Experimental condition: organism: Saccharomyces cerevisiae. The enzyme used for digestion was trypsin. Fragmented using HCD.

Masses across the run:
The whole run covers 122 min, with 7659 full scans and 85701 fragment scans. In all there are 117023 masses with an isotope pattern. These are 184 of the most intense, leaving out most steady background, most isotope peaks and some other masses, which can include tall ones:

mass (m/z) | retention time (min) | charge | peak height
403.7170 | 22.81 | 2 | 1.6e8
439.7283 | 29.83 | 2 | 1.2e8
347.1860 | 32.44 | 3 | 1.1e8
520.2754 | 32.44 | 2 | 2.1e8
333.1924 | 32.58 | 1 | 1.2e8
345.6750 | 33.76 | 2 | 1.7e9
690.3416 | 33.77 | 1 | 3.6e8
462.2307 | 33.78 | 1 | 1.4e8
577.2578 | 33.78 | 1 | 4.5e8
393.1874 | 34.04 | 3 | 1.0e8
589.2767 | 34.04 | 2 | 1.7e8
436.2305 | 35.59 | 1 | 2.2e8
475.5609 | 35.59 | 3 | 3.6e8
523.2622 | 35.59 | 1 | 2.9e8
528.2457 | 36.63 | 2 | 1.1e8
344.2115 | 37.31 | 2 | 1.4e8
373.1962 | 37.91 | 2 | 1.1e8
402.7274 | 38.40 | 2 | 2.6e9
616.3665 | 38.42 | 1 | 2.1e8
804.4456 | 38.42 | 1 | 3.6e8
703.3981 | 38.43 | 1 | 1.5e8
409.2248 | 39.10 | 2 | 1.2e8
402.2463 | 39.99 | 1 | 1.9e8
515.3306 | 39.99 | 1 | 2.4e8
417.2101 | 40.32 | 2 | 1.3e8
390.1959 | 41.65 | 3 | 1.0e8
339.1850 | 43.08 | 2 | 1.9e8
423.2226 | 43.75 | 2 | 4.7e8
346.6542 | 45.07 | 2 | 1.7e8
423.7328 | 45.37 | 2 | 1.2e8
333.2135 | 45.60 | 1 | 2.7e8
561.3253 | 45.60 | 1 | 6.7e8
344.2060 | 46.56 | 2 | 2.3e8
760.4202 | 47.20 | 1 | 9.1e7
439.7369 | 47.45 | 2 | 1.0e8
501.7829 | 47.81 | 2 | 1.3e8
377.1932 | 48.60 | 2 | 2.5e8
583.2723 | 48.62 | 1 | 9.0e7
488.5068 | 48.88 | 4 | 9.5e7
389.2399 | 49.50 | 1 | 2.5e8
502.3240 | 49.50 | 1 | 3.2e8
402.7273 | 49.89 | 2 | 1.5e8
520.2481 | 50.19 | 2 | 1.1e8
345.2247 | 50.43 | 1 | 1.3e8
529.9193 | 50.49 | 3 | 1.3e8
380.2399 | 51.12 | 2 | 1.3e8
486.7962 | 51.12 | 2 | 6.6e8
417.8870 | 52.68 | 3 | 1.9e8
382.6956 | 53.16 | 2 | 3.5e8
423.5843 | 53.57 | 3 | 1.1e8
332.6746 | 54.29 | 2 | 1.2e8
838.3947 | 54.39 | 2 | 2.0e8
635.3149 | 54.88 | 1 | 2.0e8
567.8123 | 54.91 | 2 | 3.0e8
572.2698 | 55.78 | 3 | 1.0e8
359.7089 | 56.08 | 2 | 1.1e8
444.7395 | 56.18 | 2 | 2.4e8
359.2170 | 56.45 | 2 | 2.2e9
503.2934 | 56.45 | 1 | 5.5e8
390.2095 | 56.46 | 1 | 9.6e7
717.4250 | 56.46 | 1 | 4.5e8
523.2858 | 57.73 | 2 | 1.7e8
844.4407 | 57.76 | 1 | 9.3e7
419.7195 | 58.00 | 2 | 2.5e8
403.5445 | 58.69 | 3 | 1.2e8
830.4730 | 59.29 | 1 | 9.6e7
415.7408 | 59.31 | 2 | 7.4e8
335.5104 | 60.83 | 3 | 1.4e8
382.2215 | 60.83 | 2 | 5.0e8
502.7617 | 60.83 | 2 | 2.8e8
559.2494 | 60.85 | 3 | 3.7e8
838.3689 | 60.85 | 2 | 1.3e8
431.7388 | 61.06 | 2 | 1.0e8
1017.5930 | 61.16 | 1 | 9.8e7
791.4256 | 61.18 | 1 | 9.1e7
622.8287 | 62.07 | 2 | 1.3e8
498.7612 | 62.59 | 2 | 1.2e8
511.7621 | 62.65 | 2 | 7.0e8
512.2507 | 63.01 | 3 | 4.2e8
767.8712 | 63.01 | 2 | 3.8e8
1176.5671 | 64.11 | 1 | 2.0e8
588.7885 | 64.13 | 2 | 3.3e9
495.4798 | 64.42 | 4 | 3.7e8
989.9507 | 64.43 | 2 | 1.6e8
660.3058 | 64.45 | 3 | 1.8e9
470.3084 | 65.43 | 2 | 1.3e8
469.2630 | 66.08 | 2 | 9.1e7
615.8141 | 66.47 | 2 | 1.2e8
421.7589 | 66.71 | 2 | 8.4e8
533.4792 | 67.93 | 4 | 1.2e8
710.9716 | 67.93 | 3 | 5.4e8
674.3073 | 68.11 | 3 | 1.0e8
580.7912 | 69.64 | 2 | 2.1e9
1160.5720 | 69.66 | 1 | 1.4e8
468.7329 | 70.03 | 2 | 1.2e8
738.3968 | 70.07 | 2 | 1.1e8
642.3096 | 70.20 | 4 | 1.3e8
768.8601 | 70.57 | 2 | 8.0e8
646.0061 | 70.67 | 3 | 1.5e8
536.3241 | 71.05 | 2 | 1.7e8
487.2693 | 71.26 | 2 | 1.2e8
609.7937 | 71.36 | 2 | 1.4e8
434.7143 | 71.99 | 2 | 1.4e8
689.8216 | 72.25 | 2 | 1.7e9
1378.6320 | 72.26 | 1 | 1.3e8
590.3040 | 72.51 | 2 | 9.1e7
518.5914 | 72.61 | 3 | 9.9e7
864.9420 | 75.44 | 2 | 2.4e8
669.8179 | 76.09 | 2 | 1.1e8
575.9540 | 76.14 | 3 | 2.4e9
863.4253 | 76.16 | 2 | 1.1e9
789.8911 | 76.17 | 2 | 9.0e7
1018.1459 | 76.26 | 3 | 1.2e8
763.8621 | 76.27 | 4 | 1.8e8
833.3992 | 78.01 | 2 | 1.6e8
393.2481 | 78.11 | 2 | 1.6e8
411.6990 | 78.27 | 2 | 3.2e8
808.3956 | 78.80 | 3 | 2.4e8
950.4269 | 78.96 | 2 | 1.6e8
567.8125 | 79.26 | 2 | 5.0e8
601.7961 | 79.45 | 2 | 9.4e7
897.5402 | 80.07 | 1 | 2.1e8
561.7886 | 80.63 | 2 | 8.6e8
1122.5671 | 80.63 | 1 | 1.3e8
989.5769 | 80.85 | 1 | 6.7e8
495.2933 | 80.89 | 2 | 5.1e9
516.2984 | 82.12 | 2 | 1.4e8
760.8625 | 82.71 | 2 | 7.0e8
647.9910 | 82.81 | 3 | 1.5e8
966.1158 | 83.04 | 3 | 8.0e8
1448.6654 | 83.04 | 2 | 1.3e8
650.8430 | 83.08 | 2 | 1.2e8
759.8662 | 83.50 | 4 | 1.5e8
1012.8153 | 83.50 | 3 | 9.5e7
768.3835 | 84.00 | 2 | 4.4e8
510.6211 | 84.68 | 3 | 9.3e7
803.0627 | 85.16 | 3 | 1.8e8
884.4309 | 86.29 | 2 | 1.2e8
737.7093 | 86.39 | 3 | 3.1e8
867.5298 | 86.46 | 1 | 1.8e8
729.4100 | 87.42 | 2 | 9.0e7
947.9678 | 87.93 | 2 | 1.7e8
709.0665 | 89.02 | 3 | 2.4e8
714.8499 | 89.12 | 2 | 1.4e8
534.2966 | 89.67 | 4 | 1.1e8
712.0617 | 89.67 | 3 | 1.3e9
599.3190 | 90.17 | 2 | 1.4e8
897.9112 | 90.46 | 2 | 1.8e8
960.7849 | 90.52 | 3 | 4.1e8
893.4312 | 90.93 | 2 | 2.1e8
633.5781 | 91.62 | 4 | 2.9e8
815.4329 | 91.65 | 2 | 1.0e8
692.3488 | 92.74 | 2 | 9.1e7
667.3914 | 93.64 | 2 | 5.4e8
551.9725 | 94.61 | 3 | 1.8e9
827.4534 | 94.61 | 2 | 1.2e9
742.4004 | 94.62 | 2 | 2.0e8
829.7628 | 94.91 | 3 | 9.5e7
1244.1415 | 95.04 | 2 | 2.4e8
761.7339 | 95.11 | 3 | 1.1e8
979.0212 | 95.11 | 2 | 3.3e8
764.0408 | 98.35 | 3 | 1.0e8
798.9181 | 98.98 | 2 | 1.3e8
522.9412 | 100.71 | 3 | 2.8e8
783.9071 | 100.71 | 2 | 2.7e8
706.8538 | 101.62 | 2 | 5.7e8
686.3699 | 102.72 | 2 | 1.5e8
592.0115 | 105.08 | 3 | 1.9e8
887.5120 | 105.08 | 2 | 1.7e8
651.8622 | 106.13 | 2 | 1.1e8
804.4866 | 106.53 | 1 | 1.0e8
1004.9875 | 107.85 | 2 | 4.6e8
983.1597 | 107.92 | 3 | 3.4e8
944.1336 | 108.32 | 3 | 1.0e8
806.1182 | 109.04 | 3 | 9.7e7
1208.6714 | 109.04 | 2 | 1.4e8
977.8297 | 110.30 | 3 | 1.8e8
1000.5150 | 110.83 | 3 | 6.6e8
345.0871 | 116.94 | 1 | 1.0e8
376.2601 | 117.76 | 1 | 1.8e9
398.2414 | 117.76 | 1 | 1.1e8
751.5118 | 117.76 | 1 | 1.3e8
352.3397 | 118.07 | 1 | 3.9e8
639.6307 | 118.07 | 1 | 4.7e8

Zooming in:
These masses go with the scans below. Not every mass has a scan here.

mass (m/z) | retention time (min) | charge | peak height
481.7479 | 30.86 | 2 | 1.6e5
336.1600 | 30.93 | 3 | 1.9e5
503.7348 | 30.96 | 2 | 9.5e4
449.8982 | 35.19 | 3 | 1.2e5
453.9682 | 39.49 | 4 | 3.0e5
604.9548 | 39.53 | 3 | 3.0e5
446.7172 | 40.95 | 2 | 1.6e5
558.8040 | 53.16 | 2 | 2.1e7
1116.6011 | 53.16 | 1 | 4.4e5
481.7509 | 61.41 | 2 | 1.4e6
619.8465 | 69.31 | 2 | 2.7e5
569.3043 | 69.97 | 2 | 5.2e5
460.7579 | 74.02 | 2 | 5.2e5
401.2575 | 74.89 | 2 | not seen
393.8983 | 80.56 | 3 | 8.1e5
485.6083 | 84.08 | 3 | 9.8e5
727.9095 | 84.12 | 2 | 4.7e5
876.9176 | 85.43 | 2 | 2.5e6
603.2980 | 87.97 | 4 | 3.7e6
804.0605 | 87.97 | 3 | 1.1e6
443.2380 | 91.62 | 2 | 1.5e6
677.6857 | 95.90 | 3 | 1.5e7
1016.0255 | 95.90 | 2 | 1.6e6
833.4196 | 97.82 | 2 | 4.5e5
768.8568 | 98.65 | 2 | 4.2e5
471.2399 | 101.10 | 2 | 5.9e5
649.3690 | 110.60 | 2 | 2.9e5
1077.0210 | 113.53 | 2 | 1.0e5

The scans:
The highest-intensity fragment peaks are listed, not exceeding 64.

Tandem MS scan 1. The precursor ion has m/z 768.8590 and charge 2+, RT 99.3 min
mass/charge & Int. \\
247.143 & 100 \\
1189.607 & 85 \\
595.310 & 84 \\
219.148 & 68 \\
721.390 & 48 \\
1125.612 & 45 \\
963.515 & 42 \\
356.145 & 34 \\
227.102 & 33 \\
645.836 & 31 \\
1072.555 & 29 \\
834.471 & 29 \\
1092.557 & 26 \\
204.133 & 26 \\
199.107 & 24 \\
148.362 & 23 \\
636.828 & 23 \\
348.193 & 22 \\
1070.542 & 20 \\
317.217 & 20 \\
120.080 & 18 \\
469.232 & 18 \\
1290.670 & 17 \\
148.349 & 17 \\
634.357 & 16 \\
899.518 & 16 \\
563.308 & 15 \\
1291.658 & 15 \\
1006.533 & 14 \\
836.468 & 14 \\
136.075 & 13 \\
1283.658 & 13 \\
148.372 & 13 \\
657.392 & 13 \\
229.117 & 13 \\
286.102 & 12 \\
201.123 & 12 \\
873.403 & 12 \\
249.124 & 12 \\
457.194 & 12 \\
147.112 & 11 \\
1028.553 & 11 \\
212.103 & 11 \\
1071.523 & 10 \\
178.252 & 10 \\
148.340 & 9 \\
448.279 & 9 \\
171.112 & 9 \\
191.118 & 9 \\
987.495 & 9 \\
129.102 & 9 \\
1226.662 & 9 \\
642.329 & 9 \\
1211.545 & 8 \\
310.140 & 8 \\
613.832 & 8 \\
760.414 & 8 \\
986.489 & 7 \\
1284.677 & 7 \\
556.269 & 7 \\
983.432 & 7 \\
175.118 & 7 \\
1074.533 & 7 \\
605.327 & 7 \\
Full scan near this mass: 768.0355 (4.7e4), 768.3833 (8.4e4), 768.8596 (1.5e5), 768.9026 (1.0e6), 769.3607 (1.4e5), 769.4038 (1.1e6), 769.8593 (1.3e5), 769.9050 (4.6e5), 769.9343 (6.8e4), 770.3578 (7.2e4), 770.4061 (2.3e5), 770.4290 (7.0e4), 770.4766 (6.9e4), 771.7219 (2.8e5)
Candidate: unassigned

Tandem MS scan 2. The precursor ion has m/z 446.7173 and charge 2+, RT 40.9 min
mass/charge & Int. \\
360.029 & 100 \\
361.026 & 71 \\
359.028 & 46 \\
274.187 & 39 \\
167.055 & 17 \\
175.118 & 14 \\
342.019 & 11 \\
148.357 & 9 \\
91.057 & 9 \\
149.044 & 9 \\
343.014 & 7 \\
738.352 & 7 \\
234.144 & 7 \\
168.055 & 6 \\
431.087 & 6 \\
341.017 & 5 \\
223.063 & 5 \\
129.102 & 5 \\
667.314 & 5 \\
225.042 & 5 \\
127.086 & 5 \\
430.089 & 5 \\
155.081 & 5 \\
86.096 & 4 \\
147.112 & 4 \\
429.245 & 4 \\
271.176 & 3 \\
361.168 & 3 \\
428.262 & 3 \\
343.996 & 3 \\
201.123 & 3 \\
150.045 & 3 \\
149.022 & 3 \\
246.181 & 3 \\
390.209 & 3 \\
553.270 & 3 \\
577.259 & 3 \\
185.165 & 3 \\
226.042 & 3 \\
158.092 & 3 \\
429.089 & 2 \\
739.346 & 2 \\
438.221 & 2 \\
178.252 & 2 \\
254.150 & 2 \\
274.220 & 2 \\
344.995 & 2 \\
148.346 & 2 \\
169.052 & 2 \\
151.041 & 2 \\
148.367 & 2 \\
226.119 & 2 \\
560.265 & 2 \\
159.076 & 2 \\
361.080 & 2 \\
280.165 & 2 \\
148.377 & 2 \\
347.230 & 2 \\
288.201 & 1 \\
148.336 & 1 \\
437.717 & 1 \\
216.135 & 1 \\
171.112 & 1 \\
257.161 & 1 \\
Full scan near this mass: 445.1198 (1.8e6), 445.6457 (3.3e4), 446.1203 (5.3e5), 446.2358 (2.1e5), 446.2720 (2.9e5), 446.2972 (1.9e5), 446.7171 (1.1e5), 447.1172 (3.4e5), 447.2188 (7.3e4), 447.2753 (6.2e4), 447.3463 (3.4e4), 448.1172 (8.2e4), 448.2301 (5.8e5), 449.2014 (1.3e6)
Candidate: GPANYSQR
Match probability: 0.90
Could also be: none
Annotated peaks: y1 = 175.118, y3 = 390.209, y4 = 553.270, y5 = 667.314, y6 = 738.352, b2 = 155.081, b3 = 226.119, y1-17 = 158.092, y6-17^2+ = 361.168, a2 = 127.086

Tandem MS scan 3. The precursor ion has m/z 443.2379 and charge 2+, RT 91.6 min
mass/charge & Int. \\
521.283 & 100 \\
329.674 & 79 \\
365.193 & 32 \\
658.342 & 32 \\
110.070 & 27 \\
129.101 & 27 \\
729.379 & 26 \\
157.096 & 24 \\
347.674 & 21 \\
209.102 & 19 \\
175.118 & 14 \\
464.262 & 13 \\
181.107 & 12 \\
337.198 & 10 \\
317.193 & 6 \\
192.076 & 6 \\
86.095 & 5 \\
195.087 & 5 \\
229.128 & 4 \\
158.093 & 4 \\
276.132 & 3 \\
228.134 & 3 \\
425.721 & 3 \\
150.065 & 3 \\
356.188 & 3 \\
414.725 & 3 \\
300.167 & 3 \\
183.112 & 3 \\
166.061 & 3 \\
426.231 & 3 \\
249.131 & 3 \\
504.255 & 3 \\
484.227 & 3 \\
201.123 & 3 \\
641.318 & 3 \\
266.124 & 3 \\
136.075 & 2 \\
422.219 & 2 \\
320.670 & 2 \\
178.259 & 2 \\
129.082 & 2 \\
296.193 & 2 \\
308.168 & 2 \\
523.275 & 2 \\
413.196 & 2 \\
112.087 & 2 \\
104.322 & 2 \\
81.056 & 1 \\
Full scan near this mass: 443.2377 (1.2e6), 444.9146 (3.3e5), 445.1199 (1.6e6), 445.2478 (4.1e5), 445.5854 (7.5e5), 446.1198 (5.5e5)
Candidate: GVAHGFAAR
Match probability: 0.99
Could also be: none
Annotated peaks: y1 = 175.118, y3 = 317.193, y4 = 464.262, y5 = 521.283, y6 = 658.342, y6^2+ = 329.674, y7 = 729.379, y8^2+ = 414.725, b2 = 157.096, b3 = 228.134, b4 = 365.193, b5 = 422.219, y1-17 = 158.093, y2-17 = 229.128, y3-17 = 300.167, y5-17 = 504.255, y6-17 = 641.318, a2 = 129.101, a4 = 337.198, internal-AH-28 = 181.107, internal-HG = 195.087, internal-AH = 209.102, internal-AHG = 266.124, internal-GFA = 276.132, imm H = 110.070, imm R-17 = 112.087

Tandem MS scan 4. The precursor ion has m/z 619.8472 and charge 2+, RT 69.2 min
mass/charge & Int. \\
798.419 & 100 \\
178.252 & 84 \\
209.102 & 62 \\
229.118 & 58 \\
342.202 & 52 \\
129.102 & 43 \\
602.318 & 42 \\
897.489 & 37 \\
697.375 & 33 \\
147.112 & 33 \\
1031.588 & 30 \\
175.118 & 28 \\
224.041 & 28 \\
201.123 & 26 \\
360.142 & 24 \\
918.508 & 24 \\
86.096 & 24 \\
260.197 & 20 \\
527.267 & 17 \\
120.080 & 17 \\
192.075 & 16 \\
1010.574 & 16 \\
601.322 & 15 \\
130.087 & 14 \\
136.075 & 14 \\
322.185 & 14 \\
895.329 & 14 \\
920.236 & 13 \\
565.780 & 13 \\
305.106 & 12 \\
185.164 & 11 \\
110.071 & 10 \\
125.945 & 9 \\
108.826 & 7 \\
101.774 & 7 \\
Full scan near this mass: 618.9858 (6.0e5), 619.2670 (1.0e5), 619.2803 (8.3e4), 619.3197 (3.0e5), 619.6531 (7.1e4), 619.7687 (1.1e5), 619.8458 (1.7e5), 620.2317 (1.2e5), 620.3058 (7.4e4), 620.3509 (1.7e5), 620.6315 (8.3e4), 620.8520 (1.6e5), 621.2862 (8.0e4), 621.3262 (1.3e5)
Candidate: DILVTGISHQR
Match probability: 0.95
Could also be: none
Annotated peaks: y1 = 175.118, y4 = 527.267, y6 = 697.375, y7 = 798.419, y8 = 897.489, y9 = 1010.574, b2 = 229.118, b3 = 342.202, b9-18 = 918.508, a2 = 201.123, imm L/I = 86.096, imm H = 110.071

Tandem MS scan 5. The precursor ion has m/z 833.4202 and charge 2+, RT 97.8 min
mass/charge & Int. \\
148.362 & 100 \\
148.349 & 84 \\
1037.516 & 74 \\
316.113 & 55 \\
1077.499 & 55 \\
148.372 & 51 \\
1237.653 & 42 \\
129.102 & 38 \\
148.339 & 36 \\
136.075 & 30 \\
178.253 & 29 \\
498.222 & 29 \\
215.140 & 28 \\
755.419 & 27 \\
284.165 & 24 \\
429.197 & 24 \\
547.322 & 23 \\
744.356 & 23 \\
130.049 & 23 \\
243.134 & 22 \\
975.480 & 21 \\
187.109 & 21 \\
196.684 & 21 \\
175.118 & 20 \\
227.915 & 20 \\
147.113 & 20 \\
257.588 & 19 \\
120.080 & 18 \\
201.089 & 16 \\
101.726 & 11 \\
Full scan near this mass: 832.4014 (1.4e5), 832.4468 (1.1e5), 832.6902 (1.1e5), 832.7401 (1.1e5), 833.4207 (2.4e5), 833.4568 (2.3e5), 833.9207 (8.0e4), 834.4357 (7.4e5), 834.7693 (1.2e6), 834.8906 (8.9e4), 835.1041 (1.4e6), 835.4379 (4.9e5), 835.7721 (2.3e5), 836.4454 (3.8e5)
Candidate: (ac)-SADLSIGNEIKDSFK
Match probability: 0.90
Could also be: none
Annotated peaks: y1 = 147.113, y9 = 1037.516, y11 = 1237.653, b1 = 130.049, b2 = 201.089, b3 = 316.113, b4 = 429.197, y1-18 = 129.102, b5-18 = 498.222, imm F = 120.080

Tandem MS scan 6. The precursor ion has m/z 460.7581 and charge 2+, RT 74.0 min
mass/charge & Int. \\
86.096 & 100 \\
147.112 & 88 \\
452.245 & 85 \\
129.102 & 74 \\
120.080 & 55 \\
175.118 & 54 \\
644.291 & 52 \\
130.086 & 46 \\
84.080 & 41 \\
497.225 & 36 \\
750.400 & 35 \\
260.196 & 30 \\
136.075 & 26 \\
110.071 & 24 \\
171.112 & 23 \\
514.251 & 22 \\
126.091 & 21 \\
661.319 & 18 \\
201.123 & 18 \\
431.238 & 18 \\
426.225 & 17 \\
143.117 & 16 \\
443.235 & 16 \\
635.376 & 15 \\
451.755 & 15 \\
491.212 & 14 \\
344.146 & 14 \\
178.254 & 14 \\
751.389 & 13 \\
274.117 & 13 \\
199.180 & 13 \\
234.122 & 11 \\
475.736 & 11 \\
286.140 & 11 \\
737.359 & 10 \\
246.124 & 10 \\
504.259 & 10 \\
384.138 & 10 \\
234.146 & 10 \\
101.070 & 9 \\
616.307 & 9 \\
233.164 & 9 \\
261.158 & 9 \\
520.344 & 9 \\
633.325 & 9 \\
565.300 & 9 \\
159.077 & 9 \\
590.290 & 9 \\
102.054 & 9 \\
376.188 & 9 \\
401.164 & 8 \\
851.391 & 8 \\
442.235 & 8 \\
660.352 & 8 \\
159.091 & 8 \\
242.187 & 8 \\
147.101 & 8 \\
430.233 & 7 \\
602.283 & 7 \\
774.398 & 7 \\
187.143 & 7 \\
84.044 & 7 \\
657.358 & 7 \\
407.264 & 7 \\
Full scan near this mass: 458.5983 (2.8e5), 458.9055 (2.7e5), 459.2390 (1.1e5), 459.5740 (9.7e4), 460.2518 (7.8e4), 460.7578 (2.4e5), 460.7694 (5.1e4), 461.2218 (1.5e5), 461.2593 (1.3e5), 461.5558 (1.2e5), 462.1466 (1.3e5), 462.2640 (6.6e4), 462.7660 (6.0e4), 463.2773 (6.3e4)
Candidate: (ac)-KDDLFIK
Match probability: 0.90
Could also be: none
Annotated peaks: y1 = 147.112, y2 = 260.196, y3 = 407.264, y4 = 520.344, y5 = 635.376, y6 = 750.400, b1 = 171.112, b2 = 286.140, b3 = 401.164, b4 = 514.251, b5 = 661.319, b6 = 774.398, y1-18 = 129.102, y1-17 = 130.086, y2-18 = 242.187, b3-17 = 384.138, b4-17 = 497.225, b5-17 = 644.291, a1 = 143.117, a5 = 633.325, parent-18^2+ = 451.755, parent-17^2+ = 452.245, internal-LF-28 = 233.164, internal-LF = 261.158, internal-DDL = 344.146, internal-DLF = 376.188, internal-DDLF = 491.212, imm K-17 = 84.080, imm L/I = 86.096, imm F = 120.080

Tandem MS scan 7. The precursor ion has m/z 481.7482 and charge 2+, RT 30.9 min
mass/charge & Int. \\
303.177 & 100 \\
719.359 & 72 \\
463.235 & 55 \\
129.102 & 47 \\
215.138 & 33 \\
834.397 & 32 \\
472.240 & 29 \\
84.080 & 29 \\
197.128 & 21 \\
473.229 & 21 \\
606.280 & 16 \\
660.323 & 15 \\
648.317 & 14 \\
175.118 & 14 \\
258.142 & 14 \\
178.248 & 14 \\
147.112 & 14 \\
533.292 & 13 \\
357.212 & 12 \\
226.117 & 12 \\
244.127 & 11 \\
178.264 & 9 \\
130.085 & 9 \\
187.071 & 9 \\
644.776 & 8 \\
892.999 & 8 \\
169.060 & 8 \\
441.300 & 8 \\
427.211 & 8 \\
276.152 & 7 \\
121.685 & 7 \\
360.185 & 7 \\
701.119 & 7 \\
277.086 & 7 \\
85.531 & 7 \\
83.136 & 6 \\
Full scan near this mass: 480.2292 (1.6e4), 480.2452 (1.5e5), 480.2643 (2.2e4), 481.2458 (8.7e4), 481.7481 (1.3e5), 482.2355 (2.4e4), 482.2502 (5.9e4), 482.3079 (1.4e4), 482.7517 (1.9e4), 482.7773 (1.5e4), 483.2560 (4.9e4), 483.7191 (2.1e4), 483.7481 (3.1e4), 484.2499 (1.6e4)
Candidate: KDLSDTQR
Match probability: 0.95
Could also be: none
Annotated peaks: y1 = 175.118, y2 = 303.177, y5 = 606.280, y6 = 719.359, y6^2+ = 360.185, y7 = 834.397, b2 = 244.127, b3 = 357.212, b6 = 660.323, b2-18 = 226.117, b4-17 = 427.211, parent-17^2+ = 473.229, imm K-17 = 84.080

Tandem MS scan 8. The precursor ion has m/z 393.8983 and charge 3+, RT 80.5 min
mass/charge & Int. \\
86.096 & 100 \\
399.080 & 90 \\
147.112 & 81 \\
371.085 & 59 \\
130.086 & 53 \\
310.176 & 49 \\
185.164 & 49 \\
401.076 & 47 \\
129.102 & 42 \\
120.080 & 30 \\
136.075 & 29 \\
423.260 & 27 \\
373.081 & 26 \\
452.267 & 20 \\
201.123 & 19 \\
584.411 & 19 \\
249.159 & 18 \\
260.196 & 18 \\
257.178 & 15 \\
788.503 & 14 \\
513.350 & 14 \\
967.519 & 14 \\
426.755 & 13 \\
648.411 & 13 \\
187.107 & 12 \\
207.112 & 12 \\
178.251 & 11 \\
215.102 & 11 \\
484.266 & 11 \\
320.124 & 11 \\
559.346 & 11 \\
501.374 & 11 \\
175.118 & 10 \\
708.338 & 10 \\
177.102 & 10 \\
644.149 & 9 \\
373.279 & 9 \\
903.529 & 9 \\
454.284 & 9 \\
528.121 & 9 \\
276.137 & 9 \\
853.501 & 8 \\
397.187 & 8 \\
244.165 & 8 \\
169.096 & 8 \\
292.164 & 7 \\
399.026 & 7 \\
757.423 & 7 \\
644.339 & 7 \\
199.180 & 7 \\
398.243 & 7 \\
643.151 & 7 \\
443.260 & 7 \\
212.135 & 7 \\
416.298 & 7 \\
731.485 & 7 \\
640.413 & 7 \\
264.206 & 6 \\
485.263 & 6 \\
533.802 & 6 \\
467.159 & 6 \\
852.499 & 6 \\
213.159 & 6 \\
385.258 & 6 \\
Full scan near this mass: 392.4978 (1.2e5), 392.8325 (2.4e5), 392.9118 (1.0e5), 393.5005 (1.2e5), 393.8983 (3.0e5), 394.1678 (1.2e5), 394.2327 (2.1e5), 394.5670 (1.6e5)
Candidate: IVDGFM(ox)KLLK
Match probability: 0.99
Could also be: none
Annotated peaks: y1 = 147.112, y2 = 260.196, y3 = 373.279, y4 = 501.374, y5 = 648.411, y6^2+ = 398.243, y7 = 852.499, y7^2+ = 426.755, y8 = 967.519, y8^2+ = 484.266, y9^2+ = 533.802, b2 = 213.159, y1-18 = 129.102, y1-17 = 130.086, y5-64 = 584.411, y7-64 = 788.503, y8-64 = 903.529, y8-64^2+ = 452.267, b3-18 = 310.176, a2 = 185.164, internal-DGF = 320.124, internal-DGFM(ox) = 467.159, imm L/I = 86.096, imm F = 120.080

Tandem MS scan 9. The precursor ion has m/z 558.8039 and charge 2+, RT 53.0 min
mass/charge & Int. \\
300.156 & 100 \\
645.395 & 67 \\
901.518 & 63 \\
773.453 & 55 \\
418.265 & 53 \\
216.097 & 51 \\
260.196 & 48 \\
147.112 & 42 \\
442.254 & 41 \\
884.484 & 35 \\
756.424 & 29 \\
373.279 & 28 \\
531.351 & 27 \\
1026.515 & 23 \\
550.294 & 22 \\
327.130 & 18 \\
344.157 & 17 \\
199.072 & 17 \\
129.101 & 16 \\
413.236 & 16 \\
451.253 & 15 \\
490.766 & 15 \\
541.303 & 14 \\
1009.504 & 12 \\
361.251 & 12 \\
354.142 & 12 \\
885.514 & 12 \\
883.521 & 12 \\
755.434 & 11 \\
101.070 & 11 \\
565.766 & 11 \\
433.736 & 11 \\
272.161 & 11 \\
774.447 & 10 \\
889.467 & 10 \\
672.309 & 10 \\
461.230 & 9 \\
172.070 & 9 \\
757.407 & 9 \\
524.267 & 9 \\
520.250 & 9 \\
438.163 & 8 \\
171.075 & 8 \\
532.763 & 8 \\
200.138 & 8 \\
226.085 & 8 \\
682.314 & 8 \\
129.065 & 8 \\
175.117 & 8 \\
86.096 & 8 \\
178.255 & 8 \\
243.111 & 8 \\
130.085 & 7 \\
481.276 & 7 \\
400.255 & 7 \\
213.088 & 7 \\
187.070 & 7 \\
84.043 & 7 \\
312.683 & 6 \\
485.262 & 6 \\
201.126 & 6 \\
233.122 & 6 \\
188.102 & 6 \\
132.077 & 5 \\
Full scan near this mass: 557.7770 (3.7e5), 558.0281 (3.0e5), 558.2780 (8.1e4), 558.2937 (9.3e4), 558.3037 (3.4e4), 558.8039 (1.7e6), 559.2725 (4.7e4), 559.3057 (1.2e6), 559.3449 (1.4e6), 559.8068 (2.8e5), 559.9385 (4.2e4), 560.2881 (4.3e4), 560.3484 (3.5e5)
Candidate: TNQQNLGTIK
Match probability: 0.99
Could also be: none
Annotated peaks: y1 = 147.112, y2 = 260.196, y3 = 361.251, y4 = 418.265, y5 = 531.351, y6 = 645.395, y7 = 773.453, y8 = 901.518, y8^2+ = 451.253, b2 = 216.097, b3 = 344.157, y1-18 = 129.101, y1-17 = 130.085, y4-18 = 400.255, y7-18 = 755.434, y7-17 = 756.424, y8-17 = 884.484, y8-18^2+ = 442.254, b2-17 = 199.072, b3-17 = 327.130, b6-17 = 682.314, a2 = 188.102, parent-17^2+ = 550.294, internal-NQ = 243.111, internal-LGT = 272.161, imm Q-17 = 84.043, imm L/I = 86.096, imm Q = 101.070

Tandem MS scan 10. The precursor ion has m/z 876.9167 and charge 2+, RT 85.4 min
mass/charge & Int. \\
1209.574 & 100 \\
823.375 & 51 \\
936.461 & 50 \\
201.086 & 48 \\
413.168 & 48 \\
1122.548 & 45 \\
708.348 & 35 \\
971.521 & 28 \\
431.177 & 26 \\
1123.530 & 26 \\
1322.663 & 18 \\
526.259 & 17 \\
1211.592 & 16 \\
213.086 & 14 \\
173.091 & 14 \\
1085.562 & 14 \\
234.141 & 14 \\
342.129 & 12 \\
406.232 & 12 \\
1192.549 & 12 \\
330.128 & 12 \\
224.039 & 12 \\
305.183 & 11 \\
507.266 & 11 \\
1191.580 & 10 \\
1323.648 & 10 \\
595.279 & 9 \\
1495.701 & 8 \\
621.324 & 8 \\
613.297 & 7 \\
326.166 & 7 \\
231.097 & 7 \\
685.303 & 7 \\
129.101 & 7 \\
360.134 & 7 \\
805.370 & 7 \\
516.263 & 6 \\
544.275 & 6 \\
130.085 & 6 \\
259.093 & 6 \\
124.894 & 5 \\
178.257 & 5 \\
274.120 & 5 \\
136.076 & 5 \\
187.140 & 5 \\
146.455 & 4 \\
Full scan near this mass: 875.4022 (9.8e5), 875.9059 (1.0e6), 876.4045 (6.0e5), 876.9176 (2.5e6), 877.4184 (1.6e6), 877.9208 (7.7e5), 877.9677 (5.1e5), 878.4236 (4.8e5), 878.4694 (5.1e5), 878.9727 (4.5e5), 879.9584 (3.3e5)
Candidate: AEETISWLDSNTTASK
Match probability: 0.99
Could also be: none
Annotated peaks: y2 = 234.141, y3 = 305.183, y4 = 406.232, y6 = 621.324, y7 = 708.348, y8 = 823.375, y9 = 936.461, y10 = 1122.548, y11 = 1209.574, y12 = 1322.663, b2 = 201.086, b3 = 330.128, b4 = 431.177, y1-18 = 129.101, y1-17 = 130.085, y8-18 = 805.370, y11-18 = 1191.580, y11-17 = 1192.549, b4-18 = 413.168, b5-18 = 526.259, a2 = 173.091, internal-ET-18 = 213.086, internal-ET = 231.097, internal-EE = 259.093, internal-SW = 274.120

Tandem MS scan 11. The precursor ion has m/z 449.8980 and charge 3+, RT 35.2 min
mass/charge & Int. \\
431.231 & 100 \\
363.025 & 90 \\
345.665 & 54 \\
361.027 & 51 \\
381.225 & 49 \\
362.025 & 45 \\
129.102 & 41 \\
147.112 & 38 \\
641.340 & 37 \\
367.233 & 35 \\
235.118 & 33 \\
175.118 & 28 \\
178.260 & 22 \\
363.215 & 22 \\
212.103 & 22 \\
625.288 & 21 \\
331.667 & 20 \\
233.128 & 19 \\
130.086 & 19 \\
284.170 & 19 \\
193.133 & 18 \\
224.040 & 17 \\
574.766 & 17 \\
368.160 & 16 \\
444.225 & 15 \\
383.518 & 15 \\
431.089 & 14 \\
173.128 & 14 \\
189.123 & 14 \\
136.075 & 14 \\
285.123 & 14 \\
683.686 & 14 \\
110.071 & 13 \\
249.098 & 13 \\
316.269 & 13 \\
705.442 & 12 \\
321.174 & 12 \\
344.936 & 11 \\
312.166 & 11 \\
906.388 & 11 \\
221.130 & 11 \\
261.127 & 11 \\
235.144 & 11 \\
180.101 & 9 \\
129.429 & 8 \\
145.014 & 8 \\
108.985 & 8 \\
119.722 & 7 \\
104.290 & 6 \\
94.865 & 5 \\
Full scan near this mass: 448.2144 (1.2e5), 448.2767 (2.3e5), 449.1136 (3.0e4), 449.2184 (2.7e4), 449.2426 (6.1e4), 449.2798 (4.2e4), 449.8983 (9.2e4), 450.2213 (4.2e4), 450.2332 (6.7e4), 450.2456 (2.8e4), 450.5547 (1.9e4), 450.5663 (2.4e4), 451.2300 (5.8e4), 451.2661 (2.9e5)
Candidate: KTHEPNPYPHK
Match probability: 0.80
Could also be: anything else, 0.20
Annotated peaks: y1 = 147.112, y2 = 284.170, y3 = 381.225, y5 = 641.340, y5^2+ = 321.174, y1-18 = 129.102, y1-17 = 130.086, y3-18 = 363.215, b6-17^2+ = 345.665, parent-17^3+ = 444.225, imm H = 110.071, imm Y = 136.075

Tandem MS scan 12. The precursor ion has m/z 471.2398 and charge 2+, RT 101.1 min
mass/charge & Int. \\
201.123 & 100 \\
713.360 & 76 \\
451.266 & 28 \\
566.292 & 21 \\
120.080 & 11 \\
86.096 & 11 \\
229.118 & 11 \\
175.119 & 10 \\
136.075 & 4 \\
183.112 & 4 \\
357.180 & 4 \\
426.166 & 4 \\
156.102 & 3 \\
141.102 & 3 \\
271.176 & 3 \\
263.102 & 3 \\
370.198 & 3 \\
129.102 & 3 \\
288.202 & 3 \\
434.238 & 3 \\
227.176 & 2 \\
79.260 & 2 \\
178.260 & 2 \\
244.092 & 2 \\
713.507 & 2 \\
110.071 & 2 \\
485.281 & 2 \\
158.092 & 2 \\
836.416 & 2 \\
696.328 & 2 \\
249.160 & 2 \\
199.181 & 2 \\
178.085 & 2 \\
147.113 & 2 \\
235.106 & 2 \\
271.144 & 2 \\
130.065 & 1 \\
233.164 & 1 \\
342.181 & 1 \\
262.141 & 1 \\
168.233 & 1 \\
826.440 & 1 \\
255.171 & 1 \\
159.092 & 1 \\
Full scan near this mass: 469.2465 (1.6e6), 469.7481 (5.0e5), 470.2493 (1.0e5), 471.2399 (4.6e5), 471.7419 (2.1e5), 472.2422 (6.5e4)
Candidate: DIFDYIR
Match probability: 0.99
Could also be: none
Annotated peaks: y1 = 175.119, y2 = 288.202, y3 = 451.266, y4 = 566.292, y5 = 713.360, y5^2+ = 357.180, y6 = 826.440, b2 = 229.118, y1-17 = 158.092, y2-17 = 271.176, y3-17 = 434.238, y5-17 = 696.328, a2 = 201.123, internal-FD-28 = 235.106, internal-FD = 263.102, internal-FDY = 426.166, imm L/I = 86.096, imm F = 120.080, imm Y = 136.075

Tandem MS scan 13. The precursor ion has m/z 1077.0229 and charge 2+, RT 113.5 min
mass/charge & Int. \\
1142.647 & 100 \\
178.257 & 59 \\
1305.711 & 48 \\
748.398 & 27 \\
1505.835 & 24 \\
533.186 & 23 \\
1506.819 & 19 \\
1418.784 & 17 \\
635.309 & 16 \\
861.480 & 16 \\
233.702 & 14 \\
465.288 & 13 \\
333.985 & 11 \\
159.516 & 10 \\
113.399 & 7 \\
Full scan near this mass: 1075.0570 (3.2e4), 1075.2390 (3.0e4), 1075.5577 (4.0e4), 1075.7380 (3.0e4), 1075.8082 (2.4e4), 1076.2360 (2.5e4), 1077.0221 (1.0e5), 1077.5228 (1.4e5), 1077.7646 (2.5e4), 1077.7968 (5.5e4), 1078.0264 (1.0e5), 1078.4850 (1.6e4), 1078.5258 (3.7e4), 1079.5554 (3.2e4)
Candidate: DSDSNESLYPLALLMDELK
Match probability: 0.90
Could also be: none
Annotated peaks: y5 = 635.309, y6 = 748.398, y7 = 861.480, y10 = 1142.647, y11 = 1305.711, y12 = 1418.784, y13 = 1505.835

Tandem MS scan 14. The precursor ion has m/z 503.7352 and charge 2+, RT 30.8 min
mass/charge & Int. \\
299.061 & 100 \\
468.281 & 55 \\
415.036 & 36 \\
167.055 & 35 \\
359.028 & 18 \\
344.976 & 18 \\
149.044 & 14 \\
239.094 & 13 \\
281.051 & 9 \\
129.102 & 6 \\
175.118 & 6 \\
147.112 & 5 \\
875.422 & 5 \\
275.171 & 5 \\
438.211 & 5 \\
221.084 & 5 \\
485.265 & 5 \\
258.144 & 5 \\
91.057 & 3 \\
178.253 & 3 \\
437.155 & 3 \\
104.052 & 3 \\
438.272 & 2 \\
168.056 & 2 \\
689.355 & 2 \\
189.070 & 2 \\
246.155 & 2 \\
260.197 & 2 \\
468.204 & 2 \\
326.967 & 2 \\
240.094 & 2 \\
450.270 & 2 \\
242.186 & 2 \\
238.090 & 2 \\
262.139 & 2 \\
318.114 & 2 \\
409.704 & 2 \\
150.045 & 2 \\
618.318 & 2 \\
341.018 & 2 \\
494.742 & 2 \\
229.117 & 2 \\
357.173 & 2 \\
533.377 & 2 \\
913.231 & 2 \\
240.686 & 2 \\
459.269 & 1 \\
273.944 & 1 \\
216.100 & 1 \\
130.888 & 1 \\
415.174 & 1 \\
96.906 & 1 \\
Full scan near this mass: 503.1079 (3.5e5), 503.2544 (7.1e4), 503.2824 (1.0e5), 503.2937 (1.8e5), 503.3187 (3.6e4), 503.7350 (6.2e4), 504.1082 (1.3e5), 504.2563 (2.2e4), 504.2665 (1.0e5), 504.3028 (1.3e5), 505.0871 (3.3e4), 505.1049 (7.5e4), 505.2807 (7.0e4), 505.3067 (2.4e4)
Candidate: MGEADKEAR
Match probability: 0.90
Could also be: none
Annotated peaks: y1 = 175.118, y2 = 246.155, y5 = 618.318, y6 = 689.355, y7^2+ = 409.704, y8 = 875.422, y8^2+ = 438.211, b2 = 189.070, b3 = 318.114, imm M = 104.052

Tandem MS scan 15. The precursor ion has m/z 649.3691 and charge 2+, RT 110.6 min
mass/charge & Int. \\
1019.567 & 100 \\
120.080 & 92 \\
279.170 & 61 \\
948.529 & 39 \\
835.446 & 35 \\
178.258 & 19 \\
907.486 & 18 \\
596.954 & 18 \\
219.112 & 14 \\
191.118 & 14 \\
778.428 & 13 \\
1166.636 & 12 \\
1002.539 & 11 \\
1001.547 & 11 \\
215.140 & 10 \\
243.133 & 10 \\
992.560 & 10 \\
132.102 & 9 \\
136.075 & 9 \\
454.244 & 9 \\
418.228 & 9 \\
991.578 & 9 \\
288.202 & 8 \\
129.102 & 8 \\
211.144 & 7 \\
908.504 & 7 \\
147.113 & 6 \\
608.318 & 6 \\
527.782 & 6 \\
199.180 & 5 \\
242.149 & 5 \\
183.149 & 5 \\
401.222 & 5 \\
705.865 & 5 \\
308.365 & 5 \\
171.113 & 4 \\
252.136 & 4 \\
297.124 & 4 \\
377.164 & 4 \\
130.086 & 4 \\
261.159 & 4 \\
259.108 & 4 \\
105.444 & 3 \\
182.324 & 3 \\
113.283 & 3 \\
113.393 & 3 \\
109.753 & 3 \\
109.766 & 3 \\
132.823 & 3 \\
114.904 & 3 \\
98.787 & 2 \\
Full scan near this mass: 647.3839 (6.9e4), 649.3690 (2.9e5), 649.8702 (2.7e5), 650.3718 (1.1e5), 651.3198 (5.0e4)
Candidate: KGFQFGLGLAFL
Match probability: 0.99
Could also be: none
Annotated peaks: y1 = 132.102, y2 = 279.170, b5 = 608.318, b7 = 778.428, b8 = 835.446, b8^2+ = 418.228, b9 = 948.529, b10 = 1019.567, b11 = 1166.636, y2-18 = 261.159, b10-18 = 1001.547, b10-17 = 1002.539, a10 = 991.578, internal-GL = 171.113, internal-AF-28 = 191.118, internal-AF = 219.112, internal-GLA = 242.149, imm F = 120.080

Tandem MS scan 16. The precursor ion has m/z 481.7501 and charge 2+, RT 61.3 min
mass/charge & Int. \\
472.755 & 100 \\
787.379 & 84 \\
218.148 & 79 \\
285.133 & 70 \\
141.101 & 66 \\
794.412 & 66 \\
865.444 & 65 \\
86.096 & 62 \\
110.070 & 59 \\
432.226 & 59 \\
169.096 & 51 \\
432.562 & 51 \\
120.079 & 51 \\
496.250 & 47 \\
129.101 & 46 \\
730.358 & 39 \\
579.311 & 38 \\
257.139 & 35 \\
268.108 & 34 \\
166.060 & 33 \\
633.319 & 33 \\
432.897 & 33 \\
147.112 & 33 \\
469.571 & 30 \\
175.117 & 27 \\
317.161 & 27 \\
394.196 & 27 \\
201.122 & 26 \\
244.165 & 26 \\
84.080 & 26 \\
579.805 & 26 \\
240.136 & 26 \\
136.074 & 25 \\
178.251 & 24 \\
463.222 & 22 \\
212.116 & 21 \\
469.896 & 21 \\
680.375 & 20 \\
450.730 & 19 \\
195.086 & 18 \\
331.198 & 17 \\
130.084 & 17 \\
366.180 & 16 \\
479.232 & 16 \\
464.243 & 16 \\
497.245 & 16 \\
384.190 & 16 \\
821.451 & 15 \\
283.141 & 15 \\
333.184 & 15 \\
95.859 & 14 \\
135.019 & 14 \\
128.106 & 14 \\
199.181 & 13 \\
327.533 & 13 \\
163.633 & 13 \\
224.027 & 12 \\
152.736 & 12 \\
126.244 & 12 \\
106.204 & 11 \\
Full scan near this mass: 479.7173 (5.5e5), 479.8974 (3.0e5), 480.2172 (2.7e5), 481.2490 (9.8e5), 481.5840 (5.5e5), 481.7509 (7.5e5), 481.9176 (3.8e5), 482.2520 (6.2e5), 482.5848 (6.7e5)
Candidate: PANTVFDAK
Match probability: 0.99
Could also be: none
Annotated peaks: y1 = 147.112, y2 = 218.148, y5 = 579.311, y6 = 680.375, y7 = 794.412, y8 = 865.444, b2 = 169.096, b3 = 283.141, b4 = 384.190, y1-18 = 129.101, y1-17 = 130.084, y2-17 = 201.122, y4-17 = 463.222, b4-18 = 366.180, a2 = 141.101, imm K-17 = 84.080, imm F = 120.079

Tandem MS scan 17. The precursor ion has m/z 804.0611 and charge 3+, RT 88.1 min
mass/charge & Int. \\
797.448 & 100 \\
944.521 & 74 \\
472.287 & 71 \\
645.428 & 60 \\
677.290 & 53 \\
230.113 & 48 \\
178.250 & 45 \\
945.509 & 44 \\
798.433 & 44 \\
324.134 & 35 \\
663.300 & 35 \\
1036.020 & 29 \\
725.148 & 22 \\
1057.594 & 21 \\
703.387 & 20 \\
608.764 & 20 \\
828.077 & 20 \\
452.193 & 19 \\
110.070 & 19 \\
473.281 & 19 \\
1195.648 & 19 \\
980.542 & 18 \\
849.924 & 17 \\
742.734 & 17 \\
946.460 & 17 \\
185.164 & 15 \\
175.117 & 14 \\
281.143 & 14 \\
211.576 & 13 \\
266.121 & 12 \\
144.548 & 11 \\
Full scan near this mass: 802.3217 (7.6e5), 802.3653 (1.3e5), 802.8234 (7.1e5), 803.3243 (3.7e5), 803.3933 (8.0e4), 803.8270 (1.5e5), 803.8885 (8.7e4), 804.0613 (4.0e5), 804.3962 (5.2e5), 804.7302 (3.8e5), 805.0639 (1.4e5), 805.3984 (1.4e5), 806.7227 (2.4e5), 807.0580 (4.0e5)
Candidate: DAHQFLHDHDHIFPLDLPSR
Match probability: 0.90
Could also be: none
Annotated peaks: y1 = 175.117, y4 = 472.287, y7 = 797.448, y8 = 944.521, y9 = 1057.594, y14^2+ = 849.924, b3 = 324.134, b4 = 452.193, b10^2+ = 608.764, b11^2+ = 677.290, imm H = 110.070

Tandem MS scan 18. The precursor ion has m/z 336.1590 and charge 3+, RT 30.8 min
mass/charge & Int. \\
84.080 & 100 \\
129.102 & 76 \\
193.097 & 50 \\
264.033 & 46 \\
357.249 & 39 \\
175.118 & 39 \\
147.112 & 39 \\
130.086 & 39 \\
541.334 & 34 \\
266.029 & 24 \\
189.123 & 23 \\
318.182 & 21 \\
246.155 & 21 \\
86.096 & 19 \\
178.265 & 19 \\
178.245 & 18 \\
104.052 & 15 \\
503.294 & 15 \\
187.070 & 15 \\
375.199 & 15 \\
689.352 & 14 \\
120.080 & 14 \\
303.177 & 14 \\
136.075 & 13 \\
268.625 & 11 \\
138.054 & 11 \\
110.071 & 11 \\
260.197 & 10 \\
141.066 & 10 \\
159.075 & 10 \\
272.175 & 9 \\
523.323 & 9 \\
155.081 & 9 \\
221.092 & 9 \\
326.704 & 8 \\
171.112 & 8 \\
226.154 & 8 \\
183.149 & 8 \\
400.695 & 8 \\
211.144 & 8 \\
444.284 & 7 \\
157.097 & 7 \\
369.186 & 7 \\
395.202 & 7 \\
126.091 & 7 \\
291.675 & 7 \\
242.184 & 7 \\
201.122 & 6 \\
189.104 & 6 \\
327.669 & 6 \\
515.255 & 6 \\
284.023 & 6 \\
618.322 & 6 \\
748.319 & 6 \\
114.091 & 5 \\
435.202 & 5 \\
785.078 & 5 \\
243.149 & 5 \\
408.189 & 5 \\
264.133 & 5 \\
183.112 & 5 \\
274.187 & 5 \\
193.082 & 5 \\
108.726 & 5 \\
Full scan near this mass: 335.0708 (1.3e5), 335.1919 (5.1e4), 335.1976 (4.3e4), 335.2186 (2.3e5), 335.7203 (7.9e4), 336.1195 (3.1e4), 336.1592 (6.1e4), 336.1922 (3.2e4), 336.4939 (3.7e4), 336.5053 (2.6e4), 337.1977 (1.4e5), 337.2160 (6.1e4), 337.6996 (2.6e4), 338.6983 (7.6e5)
Same neutral mass as scan 14, at another charge and at about the same time. The peaks in common include that scan's y1, y2, y5 and y6.
Candidate: MGEADKEAR
Match probability: 0.90
Could also be: none
Annotated peaks: y1 = 175.118, y2 = 246.155, y3 = 375.199, y4 = 503.294, y5 = 618.322, y6 = 689.352, y4-18^2+ = 243.149, y7-18^2+ = 400.695, imm K-17 = 84.080, imm M = 104.052

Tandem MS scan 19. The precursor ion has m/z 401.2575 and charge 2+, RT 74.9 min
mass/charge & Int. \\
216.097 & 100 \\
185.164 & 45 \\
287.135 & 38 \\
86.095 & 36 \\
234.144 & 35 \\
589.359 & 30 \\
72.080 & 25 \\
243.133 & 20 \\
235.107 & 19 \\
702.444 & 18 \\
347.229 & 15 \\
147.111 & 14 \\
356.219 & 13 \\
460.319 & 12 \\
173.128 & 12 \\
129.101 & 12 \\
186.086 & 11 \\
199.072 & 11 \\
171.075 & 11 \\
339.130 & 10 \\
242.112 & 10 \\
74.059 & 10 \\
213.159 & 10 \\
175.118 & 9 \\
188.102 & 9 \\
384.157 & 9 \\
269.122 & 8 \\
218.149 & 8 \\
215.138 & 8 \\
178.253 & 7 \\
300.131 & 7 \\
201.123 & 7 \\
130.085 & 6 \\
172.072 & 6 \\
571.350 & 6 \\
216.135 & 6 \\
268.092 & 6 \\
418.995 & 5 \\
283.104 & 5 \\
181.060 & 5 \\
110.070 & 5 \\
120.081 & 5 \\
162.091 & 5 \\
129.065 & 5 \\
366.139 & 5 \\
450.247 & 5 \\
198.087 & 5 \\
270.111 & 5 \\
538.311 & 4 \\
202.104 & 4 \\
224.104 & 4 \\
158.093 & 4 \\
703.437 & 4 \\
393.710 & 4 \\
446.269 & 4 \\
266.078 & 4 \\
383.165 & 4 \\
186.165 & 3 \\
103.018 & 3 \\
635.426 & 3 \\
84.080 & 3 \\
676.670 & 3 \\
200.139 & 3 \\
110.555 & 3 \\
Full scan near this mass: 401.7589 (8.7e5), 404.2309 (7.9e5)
Candidate: VLELISK
Match probability: 0.99
Could also be: none
Annotated peaks: y1 = 147.111, y2 = 234.144, y3 = 347.229, y4 = 460.319, y5 = 589.359, y6 = 702.444, b2 = 213.159, y1-18 = 129.101, y1-17 = 130.085, y2-18 = 216.135, y5-18 = 571.350, a2 = 185.164, internal-LEL = 356.219, imm V = 72.080, imm K-17 = 84.080, imm L/I = 86.095

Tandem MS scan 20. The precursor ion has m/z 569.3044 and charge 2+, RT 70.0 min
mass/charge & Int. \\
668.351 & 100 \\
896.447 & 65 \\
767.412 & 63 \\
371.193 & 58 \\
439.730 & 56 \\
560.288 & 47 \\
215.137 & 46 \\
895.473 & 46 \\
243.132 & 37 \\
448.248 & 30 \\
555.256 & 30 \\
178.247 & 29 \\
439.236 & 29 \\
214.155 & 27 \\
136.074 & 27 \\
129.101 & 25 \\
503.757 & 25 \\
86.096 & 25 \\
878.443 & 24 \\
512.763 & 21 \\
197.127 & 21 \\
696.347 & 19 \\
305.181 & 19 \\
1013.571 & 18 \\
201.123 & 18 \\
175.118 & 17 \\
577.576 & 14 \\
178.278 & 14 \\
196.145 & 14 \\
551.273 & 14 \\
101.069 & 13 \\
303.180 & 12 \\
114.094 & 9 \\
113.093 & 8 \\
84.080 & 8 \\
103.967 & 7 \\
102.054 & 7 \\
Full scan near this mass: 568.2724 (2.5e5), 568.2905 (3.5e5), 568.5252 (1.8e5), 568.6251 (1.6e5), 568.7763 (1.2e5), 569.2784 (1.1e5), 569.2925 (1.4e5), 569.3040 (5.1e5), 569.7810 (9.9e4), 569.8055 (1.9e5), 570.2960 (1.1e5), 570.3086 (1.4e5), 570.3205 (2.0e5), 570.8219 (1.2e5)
Candidate: LEQVLDHQR
Match probability: 0.99
Could also be: none
Annotated peaks: y1 = 175.118, y2 = 303.180, y4 = 555.256, y5 = 668.351, y6 = 767.412, y7 = 895.473, y7^2+ = 448.248, y8^2+ = 512.763, b2 = 243.132, b3 = 371.193, y7-17 = 878.443, y7-18^2+ = 439.236, y7-17^2+ = 439.730, y8-18^2+ = 503.757, a2 = 215.137, parent-18^2+ = 560.288, imm L/I = 86.096, imm Q = 101.069, imm E = 102.054

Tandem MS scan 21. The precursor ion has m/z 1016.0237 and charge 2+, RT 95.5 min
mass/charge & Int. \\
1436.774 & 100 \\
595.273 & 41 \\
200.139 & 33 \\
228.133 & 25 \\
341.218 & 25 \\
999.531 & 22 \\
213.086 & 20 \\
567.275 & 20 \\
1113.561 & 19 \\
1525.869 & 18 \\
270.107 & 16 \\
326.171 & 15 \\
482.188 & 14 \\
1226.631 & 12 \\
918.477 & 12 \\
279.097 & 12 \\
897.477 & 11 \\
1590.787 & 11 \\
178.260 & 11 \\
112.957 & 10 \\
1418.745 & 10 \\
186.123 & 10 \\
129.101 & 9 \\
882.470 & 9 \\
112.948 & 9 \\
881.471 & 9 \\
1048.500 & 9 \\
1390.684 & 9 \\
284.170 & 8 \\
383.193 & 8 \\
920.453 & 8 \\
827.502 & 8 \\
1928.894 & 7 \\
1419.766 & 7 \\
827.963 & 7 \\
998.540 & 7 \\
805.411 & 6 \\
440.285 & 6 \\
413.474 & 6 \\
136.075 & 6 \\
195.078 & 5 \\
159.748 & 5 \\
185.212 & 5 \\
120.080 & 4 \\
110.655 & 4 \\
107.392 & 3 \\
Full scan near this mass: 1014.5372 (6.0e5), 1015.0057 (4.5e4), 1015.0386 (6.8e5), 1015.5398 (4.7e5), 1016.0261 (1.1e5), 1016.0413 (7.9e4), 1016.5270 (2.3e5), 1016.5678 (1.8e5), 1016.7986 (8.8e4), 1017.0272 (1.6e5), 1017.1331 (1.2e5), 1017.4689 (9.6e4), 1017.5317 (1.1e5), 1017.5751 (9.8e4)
Candidate: GPDPDIPLITDNLSGIEHK
Match probability: 0.90
Could also be: none
Annotated peaks: y2 = 284.170, y8 = 897.477, y10 = 1113.561, y11 = 1226.631, y13 = 1436.774, y16^2+ = 881.471, b3 = 270.107, b5 = 482.188, b6 = 595.273, b8 = 805.411, b9 = 918.477, y1-18 = 129.101, y13-18 = 1418.745, y13-17 = 1419.766, a6 = 567.275, internal-NL-28 = 200.139, internal-PD = 213.086, internal-NL = 228.133, internal-PDI = 326.171

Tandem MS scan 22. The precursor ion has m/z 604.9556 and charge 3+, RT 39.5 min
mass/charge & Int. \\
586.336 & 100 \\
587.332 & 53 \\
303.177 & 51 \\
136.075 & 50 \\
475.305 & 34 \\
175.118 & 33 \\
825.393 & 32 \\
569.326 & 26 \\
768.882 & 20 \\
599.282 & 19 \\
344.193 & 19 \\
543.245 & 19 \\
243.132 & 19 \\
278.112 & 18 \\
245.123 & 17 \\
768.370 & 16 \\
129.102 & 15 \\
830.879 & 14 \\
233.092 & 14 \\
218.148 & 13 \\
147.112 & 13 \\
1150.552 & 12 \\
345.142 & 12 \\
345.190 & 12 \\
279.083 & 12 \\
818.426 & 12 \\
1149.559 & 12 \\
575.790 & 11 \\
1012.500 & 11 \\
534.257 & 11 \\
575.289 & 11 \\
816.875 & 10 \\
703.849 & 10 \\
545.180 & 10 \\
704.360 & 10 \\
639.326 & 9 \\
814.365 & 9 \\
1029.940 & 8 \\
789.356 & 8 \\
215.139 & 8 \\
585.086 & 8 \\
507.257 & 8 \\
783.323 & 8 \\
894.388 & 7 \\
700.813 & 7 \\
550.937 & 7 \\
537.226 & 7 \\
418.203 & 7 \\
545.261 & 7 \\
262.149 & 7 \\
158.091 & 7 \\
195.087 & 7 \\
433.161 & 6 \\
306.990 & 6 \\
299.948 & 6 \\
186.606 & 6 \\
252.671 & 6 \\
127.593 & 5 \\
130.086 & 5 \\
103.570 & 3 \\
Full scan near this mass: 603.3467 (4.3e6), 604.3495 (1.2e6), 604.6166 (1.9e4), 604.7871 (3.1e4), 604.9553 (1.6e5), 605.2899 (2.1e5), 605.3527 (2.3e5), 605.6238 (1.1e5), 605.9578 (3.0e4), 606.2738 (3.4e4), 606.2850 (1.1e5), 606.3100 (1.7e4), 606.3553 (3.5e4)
Candidate: YNEEKHGHEELTQAK
Match probability: 0.99
Could also be: none
Annotated peaks: y1 = 147.112, y2 = 218.148, y6^2+ = 345.190, y7 = 818.426, y9 = 1012.500, y10 = 1149.559, y10^2+ = 575.289, y11^2+ = 639.326, y12^2+ = 703.849, y13^2+ = 768.370, y14^2+ = 825.393, b2 = 278.112, y1-18 = 129.102, y1-17 = 130.086, y14-17^2+ = 816.875, b13-18^2+ = 789.356, parent-17^3+ = 599.282, imm Y = 136.075, y10^2+ isotope = 575.790

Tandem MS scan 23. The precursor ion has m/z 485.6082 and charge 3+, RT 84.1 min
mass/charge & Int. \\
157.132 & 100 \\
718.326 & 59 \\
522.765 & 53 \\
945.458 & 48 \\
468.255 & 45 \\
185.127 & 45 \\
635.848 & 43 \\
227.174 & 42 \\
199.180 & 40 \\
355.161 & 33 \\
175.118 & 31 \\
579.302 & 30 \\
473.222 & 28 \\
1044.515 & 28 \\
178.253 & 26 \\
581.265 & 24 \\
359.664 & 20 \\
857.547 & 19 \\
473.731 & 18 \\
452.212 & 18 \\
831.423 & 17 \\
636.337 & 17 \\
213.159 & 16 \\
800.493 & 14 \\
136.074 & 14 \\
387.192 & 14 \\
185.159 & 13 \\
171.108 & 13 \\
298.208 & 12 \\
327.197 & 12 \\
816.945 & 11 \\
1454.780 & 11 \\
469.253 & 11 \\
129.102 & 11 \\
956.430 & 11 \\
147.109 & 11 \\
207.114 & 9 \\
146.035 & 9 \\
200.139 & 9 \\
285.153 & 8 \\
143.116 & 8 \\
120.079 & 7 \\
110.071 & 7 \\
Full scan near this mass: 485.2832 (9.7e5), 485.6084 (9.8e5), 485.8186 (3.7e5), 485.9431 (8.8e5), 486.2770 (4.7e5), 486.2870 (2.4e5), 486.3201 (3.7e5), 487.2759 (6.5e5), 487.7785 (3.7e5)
Candidate: AILLVNLHEYNR
Match probability: 0.99
Could also be: none
Annotated peaks: y1 = 175.118, y4 = 581.265, y5 = 718.326, y5^2+ = 359.664, y6 = 831.423, y7 = 945.458, y7^2+ = 473.222, y8 = 1044.515, y8^2+ = 522.765, y9^2+ = 579.302, y10^2+ = 635.848, b2 = 185.127, b3 = 298.208, a2 = 157.132, internal-IL-28 = 199.180, internal-LV = 213.159, internal-IL = 227.174, imm H = 110.071, imm Y = 136.074

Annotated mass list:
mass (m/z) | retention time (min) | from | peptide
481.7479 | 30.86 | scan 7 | KDLSDTQR
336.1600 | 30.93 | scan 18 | MGEADKEAR
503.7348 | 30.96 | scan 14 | MGEADKEAR
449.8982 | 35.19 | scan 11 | KTHEPNPYPHK (uncertain)
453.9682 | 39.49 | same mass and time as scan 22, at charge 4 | YNEEKHGHEELTQAK
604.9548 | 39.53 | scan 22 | YNEEKHGHEELTQAK
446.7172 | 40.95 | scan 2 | GPANYSQR
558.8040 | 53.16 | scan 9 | TNQQNLGTIK
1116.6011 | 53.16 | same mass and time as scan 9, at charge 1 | TNQQNLGTIK
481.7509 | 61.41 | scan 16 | PANTVFDAK
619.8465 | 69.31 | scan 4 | DILVTGISHQR
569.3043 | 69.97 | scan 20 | LEQVLDHQR
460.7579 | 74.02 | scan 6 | (ac)-KDDLFIK
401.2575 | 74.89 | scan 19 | VLELISK
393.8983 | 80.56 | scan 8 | IVDGFM(ox)KLLK
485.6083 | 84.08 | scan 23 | AILLVNLHEYNR
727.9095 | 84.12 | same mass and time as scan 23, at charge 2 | AILLVNLHEYNR
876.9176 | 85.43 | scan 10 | AEETISWLDSNTTASK
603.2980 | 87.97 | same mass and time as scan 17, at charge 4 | DAHQFLHDHDHIFPLDLPSR
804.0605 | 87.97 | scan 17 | DAHQFLHDHDHIFPLDLPSR
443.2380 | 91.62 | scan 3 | GVAHGFAAR
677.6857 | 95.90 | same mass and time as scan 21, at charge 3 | GPDPDIPLITDNLSGIEHK
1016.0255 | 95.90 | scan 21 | GPDPDIPLITDNLSGIEHK
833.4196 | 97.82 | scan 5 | (ac)-SADLSIGNEIKDSFK
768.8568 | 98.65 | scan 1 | no label
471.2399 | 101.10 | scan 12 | DIFDYIR
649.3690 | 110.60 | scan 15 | KGFQFGLGLAFL
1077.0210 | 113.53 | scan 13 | DSDSNESLYPLALLMDELK